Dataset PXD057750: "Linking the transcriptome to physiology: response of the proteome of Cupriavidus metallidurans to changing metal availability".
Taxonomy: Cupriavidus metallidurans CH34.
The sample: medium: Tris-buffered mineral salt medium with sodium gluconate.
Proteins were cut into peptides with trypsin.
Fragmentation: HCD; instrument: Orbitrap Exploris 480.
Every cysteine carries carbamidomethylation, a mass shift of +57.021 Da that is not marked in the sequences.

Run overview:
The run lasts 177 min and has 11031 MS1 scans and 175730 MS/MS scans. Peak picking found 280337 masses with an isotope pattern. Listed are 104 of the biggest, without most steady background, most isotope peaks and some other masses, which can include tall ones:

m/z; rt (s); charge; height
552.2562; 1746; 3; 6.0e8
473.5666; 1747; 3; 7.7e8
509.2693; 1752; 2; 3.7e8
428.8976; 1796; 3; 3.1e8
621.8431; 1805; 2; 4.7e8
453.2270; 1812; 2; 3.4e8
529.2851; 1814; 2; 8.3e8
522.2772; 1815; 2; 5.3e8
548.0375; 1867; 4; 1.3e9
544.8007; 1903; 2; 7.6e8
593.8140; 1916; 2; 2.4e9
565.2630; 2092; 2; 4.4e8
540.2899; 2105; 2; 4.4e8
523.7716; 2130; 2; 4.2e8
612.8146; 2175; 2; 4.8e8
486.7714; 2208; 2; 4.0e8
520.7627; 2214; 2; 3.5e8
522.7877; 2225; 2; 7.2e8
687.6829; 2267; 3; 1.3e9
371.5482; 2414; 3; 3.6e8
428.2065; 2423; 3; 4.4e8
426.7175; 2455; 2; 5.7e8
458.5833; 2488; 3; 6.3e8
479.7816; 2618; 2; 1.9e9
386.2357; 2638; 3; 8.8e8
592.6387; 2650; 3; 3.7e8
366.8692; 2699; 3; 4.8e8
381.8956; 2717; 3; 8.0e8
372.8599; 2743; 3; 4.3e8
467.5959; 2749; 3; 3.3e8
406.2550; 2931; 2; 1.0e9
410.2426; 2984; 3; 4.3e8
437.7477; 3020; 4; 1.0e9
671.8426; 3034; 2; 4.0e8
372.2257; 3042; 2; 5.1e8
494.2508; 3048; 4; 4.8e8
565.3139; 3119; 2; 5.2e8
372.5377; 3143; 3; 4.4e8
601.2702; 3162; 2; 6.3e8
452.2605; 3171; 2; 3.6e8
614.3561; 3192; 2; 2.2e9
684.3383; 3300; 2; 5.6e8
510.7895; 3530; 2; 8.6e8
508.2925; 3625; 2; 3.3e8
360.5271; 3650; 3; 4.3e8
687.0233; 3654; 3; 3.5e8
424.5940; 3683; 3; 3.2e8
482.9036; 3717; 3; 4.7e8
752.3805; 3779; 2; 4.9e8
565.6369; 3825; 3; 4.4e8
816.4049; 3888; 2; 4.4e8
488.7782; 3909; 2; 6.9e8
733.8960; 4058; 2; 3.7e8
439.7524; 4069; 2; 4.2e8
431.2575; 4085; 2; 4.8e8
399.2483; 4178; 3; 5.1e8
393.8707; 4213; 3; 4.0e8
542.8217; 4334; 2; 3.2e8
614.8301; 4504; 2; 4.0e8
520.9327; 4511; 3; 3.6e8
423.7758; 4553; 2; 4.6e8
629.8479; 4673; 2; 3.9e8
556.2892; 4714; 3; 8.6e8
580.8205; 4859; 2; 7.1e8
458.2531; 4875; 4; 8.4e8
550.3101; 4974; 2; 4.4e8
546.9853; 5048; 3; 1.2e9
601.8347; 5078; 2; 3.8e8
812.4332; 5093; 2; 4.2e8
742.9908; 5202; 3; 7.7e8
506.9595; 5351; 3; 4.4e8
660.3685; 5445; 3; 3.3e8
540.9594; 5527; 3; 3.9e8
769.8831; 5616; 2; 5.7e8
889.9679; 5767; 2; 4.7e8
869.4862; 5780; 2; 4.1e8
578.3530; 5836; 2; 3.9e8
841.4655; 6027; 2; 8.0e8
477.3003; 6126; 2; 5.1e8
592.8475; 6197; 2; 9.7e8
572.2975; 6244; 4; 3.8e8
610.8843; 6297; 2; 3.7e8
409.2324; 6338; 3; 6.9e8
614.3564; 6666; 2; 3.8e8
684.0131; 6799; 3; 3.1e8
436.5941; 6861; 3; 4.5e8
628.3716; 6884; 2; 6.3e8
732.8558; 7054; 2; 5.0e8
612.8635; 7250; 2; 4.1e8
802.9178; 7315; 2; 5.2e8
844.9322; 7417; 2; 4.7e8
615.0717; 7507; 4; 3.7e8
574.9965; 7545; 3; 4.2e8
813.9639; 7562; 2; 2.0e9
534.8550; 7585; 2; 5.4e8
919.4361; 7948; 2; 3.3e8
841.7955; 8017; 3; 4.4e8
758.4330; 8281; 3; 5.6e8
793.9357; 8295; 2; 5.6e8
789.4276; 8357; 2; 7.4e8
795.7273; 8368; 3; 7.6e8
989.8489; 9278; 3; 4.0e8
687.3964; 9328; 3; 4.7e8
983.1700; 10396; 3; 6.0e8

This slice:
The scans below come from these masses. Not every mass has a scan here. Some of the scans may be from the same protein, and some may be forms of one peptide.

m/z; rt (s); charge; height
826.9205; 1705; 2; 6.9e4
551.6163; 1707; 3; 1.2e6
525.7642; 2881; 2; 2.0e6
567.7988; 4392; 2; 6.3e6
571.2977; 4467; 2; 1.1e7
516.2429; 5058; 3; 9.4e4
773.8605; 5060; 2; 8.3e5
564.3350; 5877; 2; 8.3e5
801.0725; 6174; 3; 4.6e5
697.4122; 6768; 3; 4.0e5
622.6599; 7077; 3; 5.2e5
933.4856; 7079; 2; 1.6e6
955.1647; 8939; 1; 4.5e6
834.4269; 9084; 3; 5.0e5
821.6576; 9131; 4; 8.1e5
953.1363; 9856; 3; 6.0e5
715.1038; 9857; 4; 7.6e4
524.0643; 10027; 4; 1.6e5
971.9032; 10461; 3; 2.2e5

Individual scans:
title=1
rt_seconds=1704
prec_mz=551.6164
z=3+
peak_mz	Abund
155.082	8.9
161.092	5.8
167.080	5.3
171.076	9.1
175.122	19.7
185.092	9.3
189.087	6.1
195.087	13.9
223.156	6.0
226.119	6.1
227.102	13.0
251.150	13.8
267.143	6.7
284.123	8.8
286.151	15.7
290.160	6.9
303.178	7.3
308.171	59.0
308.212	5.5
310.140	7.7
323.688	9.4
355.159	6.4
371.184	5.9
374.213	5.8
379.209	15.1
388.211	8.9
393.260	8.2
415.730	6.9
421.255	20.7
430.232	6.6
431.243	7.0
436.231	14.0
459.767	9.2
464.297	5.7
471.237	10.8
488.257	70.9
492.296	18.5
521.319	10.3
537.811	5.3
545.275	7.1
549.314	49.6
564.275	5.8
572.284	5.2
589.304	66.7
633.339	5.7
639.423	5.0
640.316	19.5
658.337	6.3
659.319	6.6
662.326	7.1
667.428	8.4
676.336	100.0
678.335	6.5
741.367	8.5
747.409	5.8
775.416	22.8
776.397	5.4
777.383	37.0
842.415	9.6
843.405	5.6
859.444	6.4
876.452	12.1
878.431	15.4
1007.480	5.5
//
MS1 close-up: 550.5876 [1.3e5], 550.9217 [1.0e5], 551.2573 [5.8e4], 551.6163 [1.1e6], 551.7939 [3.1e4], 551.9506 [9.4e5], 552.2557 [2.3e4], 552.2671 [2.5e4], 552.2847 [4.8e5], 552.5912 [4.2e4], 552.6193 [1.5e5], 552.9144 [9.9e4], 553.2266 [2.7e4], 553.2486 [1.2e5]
Explained peaks:
155.082,int. GP
161.092,int. TS-28
171.076,int. TS-18
175.122,y1
189.087,int. TS
195.087,int. GH
223.156,int. HI-28
226.119,int. AGP
227.102,int. PE
251.150,int. HI
284.123,int. GPE
286.151,y2-17
290.160,b3-18
303.178,y2
308.171,b3
323.688,b7^2+
355.159,int. AGPE
379.209,b8-18^2+
388.211,b8^2+
393.260,a4
421.255,b4
431.243,y3
464.297,a5
471.237,y4-17
488.257,y4
492.296,b5
521.319,a6
549.314,b6
572.284,y5-17
589.304,y5
659.319,y6-17
676.336,y6
775.416,b8
777.383,y7
876.452,b9
878.431,y8
1007.480,y9
Best match: IGHIAGPETTSTGQQR (0.99)
Source protein: Transcriptional regulator, LacI-family (Rmet_1905, Q1LM42)

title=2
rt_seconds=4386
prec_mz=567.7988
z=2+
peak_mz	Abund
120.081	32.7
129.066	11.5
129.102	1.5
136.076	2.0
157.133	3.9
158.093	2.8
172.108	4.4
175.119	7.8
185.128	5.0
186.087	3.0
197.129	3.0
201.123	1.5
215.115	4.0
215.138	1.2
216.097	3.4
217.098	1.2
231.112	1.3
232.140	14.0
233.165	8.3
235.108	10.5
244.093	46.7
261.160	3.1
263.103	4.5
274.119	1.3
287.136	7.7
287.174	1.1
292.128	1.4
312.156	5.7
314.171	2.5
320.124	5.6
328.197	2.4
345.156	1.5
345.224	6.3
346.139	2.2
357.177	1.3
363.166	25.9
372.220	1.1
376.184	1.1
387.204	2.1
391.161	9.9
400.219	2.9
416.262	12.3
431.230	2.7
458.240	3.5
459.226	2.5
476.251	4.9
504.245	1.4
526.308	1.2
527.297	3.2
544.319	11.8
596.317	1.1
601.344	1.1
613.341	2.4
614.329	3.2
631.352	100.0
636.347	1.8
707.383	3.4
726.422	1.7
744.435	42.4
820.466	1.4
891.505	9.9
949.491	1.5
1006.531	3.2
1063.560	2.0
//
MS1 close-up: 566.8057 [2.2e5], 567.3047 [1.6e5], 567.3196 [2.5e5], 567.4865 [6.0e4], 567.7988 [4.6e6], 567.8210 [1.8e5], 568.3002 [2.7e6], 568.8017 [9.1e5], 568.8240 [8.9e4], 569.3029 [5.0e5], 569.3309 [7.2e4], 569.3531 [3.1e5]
Explained peaks:
120.081,imm. F
129.066,b2
157.133,int. AI-28
158.093,y1-17
175.119,y1
185.128,int. AI
201.123,int. IS
215.115,y2-17
216.097,a3
232.140,y2
233.165,int. FI-28
235.108,int. DF-28
244.093,b3
261.160,int. FI
263.103,int. DF
287.136,int. SQA
320.124,int. GDF
328.197,y3-17
345.224,y3
363.166,a4
376.184,int. DFI
391.161,b4
400.219,int. ISQA
416.262,y4
476.251,a5
504.245,b5
527.297,y5-17
544.319,y5
613.341,y6-18
614.329,y6-17
631.352,y6
726.422,y7-18
744.435,y7
891.505,y8
1006.531,y9
1063.560,y10
Best match: AGDFISQAIGR (0.99)
Source protein: hydroxymethylglutaryl-CoA lyase (Rmet_0607, Q1LQT3)

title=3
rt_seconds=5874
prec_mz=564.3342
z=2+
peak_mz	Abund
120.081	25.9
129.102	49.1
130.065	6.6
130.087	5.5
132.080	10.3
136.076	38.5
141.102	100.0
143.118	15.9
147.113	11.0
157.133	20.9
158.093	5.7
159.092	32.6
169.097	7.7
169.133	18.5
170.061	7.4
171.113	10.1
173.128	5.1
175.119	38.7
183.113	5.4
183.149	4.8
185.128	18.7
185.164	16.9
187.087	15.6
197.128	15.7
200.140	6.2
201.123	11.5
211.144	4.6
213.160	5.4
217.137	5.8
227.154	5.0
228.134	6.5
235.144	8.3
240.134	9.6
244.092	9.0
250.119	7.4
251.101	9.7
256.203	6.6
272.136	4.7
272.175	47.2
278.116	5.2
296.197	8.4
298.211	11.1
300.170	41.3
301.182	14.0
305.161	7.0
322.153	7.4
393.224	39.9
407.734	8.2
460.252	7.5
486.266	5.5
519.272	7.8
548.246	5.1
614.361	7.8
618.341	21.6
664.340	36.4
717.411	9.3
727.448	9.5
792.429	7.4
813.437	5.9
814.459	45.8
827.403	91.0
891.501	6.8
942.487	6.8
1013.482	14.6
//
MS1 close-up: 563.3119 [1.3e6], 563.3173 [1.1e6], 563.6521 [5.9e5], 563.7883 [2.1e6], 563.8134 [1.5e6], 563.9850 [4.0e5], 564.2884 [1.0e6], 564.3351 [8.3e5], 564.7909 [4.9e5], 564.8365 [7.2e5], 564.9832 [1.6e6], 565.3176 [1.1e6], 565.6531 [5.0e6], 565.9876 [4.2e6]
Explained peaks:
158.093,y1-17
173.128,a2
175.119,y1
183.113,b2-18
201.123,b2
272.136,y2-17
296.197,b3-18
407.734,y7^2+
519.272,y4
618.341,y5
717.411,y6
814.459,y7
Best match: LSIPVVMVNR (0.95)
Source protein: Transcriptional regulator, LacI-family (Rmet_1905, Q1LM42)

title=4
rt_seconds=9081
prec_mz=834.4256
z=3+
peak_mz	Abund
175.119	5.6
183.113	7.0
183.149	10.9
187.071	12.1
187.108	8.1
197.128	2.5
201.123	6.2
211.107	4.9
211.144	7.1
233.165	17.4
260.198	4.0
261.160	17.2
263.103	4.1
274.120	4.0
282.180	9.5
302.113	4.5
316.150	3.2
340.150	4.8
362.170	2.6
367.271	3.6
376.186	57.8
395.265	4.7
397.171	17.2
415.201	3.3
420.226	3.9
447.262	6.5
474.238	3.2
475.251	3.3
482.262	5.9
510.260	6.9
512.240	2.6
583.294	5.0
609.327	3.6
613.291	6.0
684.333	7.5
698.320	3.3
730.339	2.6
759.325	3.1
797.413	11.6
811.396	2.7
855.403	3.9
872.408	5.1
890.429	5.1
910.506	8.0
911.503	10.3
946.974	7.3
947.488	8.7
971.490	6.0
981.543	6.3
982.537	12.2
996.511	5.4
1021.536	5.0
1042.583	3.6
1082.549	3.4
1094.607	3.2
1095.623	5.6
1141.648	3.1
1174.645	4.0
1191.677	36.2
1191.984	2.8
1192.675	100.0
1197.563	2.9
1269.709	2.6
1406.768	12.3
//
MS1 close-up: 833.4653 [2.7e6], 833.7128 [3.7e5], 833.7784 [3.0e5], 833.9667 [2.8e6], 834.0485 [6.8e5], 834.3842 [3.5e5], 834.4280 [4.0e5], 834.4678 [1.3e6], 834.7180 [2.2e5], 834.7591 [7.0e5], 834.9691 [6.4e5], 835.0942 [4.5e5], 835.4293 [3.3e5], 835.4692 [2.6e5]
Explained peaks:
183.113,a2
211.107,b2
260.198,y2
340.150,b3
397.171,b4
420.226,y3
482.262,a5
510.260,b5
583.294,y4
609.327,b6
698.320,y5
797.413,y21^3+
811.396,y6
890.429,y15^2+
946.974,y16^2+
996.511,y17^2+
1021.536,y8
Best match: (pyro)-QVEGLVLATAERDDPILDYCLK (0.99)
Source protein: Transcriptional regulator, LacI-family (Rmet_1905, Q1LM42)

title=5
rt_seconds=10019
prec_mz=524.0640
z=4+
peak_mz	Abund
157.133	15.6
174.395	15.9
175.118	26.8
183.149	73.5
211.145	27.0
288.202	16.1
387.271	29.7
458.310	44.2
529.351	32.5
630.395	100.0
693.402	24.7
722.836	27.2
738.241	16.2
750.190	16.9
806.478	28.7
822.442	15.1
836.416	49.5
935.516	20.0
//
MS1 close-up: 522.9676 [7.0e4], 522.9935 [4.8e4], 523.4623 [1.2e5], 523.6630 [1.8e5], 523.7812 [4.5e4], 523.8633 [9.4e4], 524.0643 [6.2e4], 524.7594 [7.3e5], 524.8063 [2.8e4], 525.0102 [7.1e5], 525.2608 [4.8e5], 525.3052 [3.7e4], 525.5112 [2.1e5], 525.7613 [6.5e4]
Explained peaks: none made
Best match: not identified

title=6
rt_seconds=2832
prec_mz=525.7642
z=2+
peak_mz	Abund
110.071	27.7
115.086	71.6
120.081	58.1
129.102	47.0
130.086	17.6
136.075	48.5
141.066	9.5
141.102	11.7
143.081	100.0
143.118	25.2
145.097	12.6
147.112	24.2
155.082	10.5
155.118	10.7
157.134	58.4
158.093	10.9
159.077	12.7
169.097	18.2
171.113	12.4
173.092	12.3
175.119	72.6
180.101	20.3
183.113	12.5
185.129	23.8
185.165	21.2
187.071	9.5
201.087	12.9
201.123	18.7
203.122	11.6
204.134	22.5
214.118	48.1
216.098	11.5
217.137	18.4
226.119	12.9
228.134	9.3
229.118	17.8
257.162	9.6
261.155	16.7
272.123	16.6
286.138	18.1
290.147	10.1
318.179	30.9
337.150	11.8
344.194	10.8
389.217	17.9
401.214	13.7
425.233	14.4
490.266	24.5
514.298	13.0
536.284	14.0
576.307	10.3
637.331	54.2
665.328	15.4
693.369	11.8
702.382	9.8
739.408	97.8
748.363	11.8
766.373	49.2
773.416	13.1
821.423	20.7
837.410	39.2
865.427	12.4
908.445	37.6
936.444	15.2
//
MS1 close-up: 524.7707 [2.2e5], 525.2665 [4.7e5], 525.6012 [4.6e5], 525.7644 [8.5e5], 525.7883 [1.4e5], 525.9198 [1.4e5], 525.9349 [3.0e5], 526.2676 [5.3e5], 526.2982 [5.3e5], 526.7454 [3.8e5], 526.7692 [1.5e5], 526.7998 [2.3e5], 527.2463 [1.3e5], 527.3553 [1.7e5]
Explained peaks:
115.086,a2
120.081,imm. F
143.081,b2
158.093,y1-17
175.119,y1
214.118,b3
272.123,int. AAE
290.147,y2
490.266,y4
637.331,y5
748.363,y6-18
766.373,y6
837.410,y7
908.445,y8
Best match: AAAAEFSIDR (0.99)
Source protein: hydroxymethylglutaryl-CoA lyase (Rmet_0607, Q1LQT3)

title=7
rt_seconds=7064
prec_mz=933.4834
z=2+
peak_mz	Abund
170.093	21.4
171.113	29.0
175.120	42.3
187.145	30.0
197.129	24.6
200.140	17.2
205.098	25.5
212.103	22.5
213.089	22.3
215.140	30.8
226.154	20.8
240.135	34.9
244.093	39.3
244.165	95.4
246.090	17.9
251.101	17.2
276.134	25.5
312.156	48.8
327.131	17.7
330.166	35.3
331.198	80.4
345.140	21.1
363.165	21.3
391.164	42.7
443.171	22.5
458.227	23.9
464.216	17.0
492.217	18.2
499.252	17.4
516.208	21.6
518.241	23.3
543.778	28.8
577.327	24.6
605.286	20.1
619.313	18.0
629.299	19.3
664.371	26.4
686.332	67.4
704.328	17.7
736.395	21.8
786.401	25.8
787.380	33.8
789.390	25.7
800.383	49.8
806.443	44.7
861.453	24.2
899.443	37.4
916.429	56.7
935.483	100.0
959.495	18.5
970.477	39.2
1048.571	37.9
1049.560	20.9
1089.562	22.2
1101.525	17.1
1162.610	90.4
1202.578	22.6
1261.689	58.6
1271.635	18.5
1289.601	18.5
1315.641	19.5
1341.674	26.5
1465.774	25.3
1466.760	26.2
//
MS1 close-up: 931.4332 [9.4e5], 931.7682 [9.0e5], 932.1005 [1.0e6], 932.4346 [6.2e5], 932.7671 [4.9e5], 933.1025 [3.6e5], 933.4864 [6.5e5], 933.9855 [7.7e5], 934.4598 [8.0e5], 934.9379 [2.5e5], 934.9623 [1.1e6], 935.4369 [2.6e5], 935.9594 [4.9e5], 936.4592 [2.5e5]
Explained peaks:
187.145,a2
197.129,b2-18
205.098,int. GF
215.140,b2
226.154,y2-18
244.093,int. DAG
244.165,y2
276.134,int. AGF
312.156,b3-18
330.166,b3
331.198,y3
345.140,int. TDAG
391.164,int. DAGF
458.227,b5
577.327,y5
605.286,b6
664.371,y6
800.383,b8-18
806.443,y8
935.483,y9
1048.571,y10
1162.610,y11
1261.689,y12
1271.635,b13-18
1465.774,y14
Best match: LTDAGFVNIEAASFVSPK (0.99)
Source protein: hydroxymethylglutaryl-CoA lyase (Rmet_0607, Q1LQT3)

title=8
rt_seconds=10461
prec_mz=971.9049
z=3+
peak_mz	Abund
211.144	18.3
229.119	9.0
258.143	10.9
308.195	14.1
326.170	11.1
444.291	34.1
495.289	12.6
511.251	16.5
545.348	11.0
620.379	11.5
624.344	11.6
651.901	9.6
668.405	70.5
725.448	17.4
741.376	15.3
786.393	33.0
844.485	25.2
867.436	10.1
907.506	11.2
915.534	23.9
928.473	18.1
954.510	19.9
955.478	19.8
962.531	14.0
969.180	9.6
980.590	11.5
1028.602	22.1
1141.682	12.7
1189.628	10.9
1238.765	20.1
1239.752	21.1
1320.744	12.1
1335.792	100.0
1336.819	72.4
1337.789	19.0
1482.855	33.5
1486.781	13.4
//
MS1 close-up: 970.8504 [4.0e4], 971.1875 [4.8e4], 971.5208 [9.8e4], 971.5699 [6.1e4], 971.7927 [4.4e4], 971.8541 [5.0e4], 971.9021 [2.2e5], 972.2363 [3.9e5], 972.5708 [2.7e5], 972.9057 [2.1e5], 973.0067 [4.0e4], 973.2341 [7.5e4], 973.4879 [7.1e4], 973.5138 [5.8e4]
Explained peaks:
211.144,int. LP
229.119,int. DI
258.143,b3
308.195,int. PPI
326.170,int. LPD
495.289,b6-18
511.251,int. PDIAN
545.348,y5
668.405,y13^2+
725.448,b8
844.485,y8
915.534,y9
1028.602,y10
1141.682,y11
1238.765,y12
1335.792,y13
1482.855,y14
Best match: SGLVGVVLPDIANPVFPPILAGIESVLAR (0.90)
Source protein: Transcriptional regulator, LacI-family (Rmet_1905, Q1LM42)

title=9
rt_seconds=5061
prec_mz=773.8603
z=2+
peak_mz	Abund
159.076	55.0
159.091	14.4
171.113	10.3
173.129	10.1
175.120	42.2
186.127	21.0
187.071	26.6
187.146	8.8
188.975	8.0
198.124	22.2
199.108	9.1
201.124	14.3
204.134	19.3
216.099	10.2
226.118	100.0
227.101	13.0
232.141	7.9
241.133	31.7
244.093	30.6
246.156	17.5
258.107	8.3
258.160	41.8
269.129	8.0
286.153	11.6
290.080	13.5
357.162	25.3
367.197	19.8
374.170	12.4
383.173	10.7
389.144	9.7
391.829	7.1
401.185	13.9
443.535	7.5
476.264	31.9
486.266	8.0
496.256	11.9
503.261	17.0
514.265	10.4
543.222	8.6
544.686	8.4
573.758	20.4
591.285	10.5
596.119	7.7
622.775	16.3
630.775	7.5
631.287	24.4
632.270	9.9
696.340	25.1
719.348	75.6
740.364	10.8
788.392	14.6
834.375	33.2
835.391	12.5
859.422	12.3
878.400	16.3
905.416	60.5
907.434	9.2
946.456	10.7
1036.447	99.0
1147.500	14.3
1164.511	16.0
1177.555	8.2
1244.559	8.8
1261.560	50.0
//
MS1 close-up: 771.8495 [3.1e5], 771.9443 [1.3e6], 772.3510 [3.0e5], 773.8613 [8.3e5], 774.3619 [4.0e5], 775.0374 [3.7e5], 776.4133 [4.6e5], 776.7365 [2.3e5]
Explained peaks:
159.091,imm. W
175.120,y1
198.124,int. PQ-28
226.118,int. PQ
246.156,y2
258.160,a2
286.153,b2
476.264,y4
543.222,int. PQMAD
573.758,y11-18^2+
591.285,y5
622.775,y12-17^2+
631.287,y12^2+
719.348,y7
834.375,y8
905.416,y9
1036.447,y10
1147.500,y11-17
1164.511,y11
1244.559,y12-17
1261.560,y12
Best match: WVPQMADGADVMAR (0.99)
Source protein: hydroxymethylglutaryl-CoA lyase (Rmet_0607, Q1LQT3)
Further peaks fit a co-eluting peptide: DAGLDYYNHNLDTSPEFYGK (3+), giving b2 187.071, y2 204.134, b3 244.093, y3 367.197, y4 514.265, y6 740.364

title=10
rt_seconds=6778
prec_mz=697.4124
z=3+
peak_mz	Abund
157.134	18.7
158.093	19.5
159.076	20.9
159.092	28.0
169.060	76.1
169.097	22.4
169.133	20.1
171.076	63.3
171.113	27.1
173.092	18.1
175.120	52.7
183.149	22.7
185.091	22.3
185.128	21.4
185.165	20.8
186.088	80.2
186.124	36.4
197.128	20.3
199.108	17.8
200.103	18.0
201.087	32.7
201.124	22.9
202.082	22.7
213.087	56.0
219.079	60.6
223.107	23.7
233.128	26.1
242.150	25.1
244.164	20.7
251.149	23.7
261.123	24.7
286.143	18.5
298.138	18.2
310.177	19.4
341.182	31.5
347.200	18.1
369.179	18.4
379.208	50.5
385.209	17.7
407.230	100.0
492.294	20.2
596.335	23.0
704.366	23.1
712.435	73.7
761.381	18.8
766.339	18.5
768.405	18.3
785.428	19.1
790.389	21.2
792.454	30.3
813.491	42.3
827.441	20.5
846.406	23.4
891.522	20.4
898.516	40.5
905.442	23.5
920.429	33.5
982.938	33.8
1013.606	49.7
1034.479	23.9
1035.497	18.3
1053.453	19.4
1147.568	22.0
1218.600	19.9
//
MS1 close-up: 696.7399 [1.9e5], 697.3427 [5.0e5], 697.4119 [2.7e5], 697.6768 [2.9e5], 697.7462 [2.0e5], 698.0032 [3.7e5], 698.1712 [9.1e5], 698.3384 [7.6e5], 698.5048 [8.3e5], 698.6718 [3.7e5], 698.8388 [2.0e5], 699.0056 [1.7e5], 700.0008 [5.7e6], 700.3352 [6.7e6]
Explained peaks:
158.093,y1-17
171.113,b2
175.120,y1
347.200,b7^2+
596.335,b6
712.435,y6
792.454,b8
813.491,y7
891.522,b9
1013.606,y9
Best match: IGKPEAPVVSVSLTPELVVR (0.90)
Source protein: Transcriptional regulator, LacI-family (Rmet_1905, Q1LM42)

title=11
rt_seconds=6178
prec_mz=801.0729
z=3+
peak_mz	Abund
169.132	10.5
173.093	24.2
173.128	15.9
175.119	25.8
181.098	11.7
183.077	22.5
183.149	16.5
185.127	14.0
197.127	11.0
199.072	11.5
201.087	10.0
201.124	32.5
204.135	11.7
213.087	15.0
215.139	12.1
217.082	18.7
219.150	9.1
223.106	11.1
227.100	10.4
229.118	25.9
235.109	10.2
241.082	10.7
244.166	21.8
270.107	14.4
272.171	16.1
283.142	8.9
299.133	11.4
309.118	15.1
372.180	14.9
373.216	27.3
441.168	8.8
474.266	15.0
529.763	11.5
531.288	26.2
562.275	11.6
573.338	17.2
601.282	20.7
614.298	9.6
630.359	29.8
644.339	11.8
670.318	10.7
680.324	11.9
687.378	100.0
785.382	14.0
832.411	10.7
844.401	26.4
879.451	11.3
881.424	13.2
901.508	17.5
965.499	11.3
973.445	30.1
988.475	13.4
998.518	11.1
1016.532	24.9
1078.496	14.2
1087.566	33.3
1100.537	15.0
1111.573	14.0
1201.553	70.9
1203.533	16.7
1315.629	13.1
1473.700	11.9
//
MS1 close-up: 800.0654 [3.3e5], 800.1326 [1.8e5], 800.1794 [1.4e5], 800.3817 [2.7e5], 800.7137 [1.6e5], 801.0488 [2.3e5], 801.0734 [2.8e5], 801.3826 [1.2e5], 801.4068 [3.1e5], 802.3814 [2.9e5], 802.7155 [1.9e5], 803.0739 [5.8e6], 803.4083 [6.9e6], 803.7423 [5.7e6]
Explained peaks:
175.119,y1
185.127,int. IA
197.127,int. TI-18
199.072,int. DT-18
201.124,int. ID-28
215.139,int. TI
217.082,int. DT
229.118,int. ID
373.216,y3
474.266,y4
531.288,y5
601.282,b10^2+
630.359,y6
687.378,y7
844.401,b7
901.508,y9
973.445,b8
998.518,y10-18
1016.532,y10
1087.566,y11
1201.553,b10
Best match: LRELGCDEIDIADTIGVGTPTR (0.99)
Source protein: hydroxymethylglutaryl-CoA lyase (Rmet_0607, Q1LQT3)

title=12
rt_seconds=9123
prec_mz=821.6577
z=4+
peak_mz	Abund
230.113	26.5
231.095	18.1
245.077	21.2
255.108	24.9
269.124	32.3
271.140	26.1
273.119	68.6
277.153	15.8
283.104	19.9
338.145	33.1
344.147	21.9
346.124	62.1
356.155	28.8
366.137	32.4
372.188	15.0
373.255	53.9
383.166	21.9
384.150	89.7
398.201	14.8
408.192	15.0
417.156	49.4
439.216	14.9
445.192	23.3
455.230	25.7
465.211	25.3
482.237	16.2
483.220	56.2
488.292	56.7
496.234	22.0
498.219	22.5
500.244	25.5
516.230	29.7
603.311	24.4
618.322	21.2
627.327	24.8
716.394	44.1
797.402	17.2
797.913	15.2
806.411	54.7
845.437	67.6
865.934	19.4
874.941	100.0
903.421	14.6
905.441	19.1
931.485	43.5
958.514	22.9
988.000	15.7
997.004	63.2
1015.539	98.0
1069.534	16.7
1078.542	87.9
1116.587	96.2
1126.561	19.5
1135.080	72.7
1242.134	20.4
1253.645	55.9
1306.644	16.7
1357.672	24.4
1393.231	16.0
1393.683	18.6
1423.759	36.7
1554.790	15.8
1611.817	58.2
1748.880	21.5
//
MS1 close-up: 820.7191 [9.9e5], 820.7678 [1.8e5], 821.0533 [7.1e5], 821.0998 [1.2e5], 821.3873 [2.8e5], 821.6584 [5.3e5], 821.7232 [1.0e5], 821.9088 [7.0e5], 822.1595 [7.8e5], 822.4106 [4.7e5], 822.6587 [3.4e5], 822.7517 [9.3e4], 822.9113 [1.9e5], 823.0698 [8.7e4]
Explained peaks:
230.113,b3
231.095,int. TE
245.077,int. ED
255.108,int. TGN-18
269.124,b4-18
271.140,int. GNV
273.119,int. TGN
277.153,int. LY
344.147,int. EDV
346.124,int. TED
372.188,int. TGNV
373.255,y3
383.166,b5-18
384.150,b5-17
408.192,int. LYM
445.192,int. TEDV
482.237,b6-18
483.220,b6-17
500.244,b6
603.311,y5
618.322,y11-18^2+
627.327,y11^2+
716.394,y6
797.402,y15-18^2+
806.411,y15^2+
845.437,y7
865.934,y16-18^2+
874.941,y16^2+
931.485,y17^2+
958.514,y8
988.000,y18-18^2+
997.004,y18^2+
1015.539,y9
1069.534,y19-18^2+
1078.542,y19^2+
1116.587,y10
1126.561,y20-17^2+
1135.080,y20^2+
1242.134,y22^2+
1253.645,y11
1306.644,y23^2+
1423.759,y13
1554.790,y14
1611.817,y15
1748.880,y16
Best match: GATGNVATEDVLYMLHGMGLHTGIELDDVVR (0.99)
Source protein: hydroxymethylglutaryl-CoA lyase (Rmet_0607, Q1LQT3)

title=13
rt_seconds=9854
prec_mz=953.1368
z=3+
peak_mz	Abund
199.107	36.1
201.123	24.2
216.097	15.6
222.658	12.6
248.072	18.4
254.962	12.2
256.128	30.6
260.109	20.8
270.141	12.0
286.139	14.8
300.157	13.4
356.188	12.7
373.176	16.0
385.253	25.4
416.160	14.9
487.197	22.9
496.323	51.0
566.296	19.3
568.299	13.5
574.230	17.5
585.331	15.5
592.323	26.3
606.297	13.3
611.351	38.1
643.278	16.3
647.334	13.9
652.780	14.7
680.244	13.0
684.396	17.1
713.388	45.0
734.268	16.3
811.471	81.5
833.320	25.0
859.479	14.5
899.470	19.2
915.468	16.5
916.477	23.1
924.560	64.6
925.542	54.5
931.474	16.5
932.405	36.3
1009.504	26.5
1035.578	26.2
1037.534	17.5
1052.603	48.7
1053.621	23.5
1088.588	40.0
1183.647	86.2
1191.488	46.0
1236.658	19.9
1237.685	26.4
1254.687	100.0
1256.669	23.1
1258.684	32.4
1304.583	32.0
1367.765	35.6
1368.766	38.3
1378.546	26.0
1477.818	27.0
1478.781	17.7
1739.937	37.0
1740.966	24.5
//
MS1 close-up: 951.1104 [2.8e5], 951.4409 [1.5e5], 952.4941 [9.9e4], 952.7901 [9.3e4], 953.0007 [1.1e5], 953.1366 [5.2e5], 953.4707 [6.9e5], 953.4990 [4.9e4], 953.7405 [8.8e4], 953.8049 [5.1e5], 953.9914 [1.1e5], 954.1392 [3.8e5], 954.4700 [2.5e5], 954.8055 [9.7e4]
Explained peaks:
256.128,a3
286.139,int. DGL
416.160,int. PTGC
487.197,int. PTGCA
496.323,y4
574.230,int. PTGCAS
592.323,y10^2+
611.351,y5
684.396,y12^2+
811.471,y7
924.560,y8
1035.578,y9-17
1052.603,y9
1183.647,y10
1236.658,y11-18
1237.685,y11-17
1254.687,y11
1367.765,y12
1368.766,y12 isotope
1739.937,y16
Best match: GEPTGCASCVVSDGLLAMQLTVDHLVK (0.90)
Source protein: Transcriptional regulator, LacI-family (Rmet_1905, Q1LM42)

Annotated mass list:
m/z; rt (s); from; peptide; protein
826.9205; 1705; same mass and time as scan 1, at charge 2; IGHIAGPETTSTGQQR; Transcriptional regulator, LacI-family (Q1LM42)
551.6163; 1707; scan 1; IGHIAGPETTSTGQQR; Transcriptional regulator, LacI-family (Q1LM42)
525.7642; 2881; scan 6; AAAAEFSIDR; hydroxymethylglutaryl-CoA lyase (Q1LQT3)
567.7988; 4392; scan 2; AGDFISQAIGR; hydroxymethylglutaryl-CoA lyase (Q1LQT3)
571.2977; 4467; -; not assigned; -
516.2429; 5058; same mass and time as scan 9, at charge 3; WVPQMADGADVMAR; hydroxymethylglutaryl-CoA lyase (Q1LQT3)
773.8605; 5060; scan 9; WVPQMADGADVMAR; hydroxymethylglutaryl-CoA lyase (Q1LQT3)
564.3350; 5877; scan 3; LSIPVVMVNR; Transcriptional regulator, LacI-family (Q1LM42)
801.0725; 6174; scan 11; LRELGCDEIDIADTIGVGTPTR; hydroxymethylglutaryl-CoA lyase (Q1LQT3)
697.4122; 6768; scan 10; IGKPEAPVVSVSLTPELVVR; Transcriptional regulator, LacI-family (Q1LM42)
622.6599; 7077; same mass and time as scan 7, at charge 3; LTDAGFVNIEAASFVSPK; hydroxymethylglutaryl-CoA lyase (Q1LQT3)
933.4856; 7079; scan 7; LTDAGFVNIEAASFVSPK; hydroxymethylglutaryl-CoA lyase (Q1LQT3)
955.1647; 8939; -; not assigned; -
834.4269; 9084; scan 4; (pyro)-QVEGLVLATAERDDPILDYCLK; Transcriptional regulator, LacI-family (Q1LM42)
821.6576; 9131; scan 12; GATGNVATEDVLYMLHGMGLHTGIELDDVVR; hydroxymethylglutaryl-CoA lyase (Q1LQT3)
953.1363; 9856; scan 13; GEPTGCASCVVSDGLLAMQLTVDHLVK; Transcriptional regulator, LacI-family (Q1LM42)
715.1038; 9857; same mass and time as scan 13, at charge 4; GEPTGCASCVVSDGLLAMQLTVDHLVK; Transcriptional regulator, LacI-family (Q1LM42)
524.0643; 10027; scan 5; not assigned; -
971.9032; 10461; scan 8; SGLVGVVLPDIANPVFPPILAGIESVLAR; Transcriptional regulator, LacI-family (Q1LM42)

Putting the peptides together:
- Scans 1, 3, 4, 8, 10 and 13: 6 peptides of Transcriptional regulator, LacI-family (Rmet_1905, Q1LM42). These scans cover residues 80-108, 136-194, 200-215 and 329-348 of its 355 residues.
- Scans 2, 6, 7, 9, 11 and 12: 6 peptides of hydroxymethylglutaryl-CoA lyase (Rmet_0607, Q1LQT3). These scans cover residues 37-68, 166-187, 194-203 and 245-286 of its 310 residues.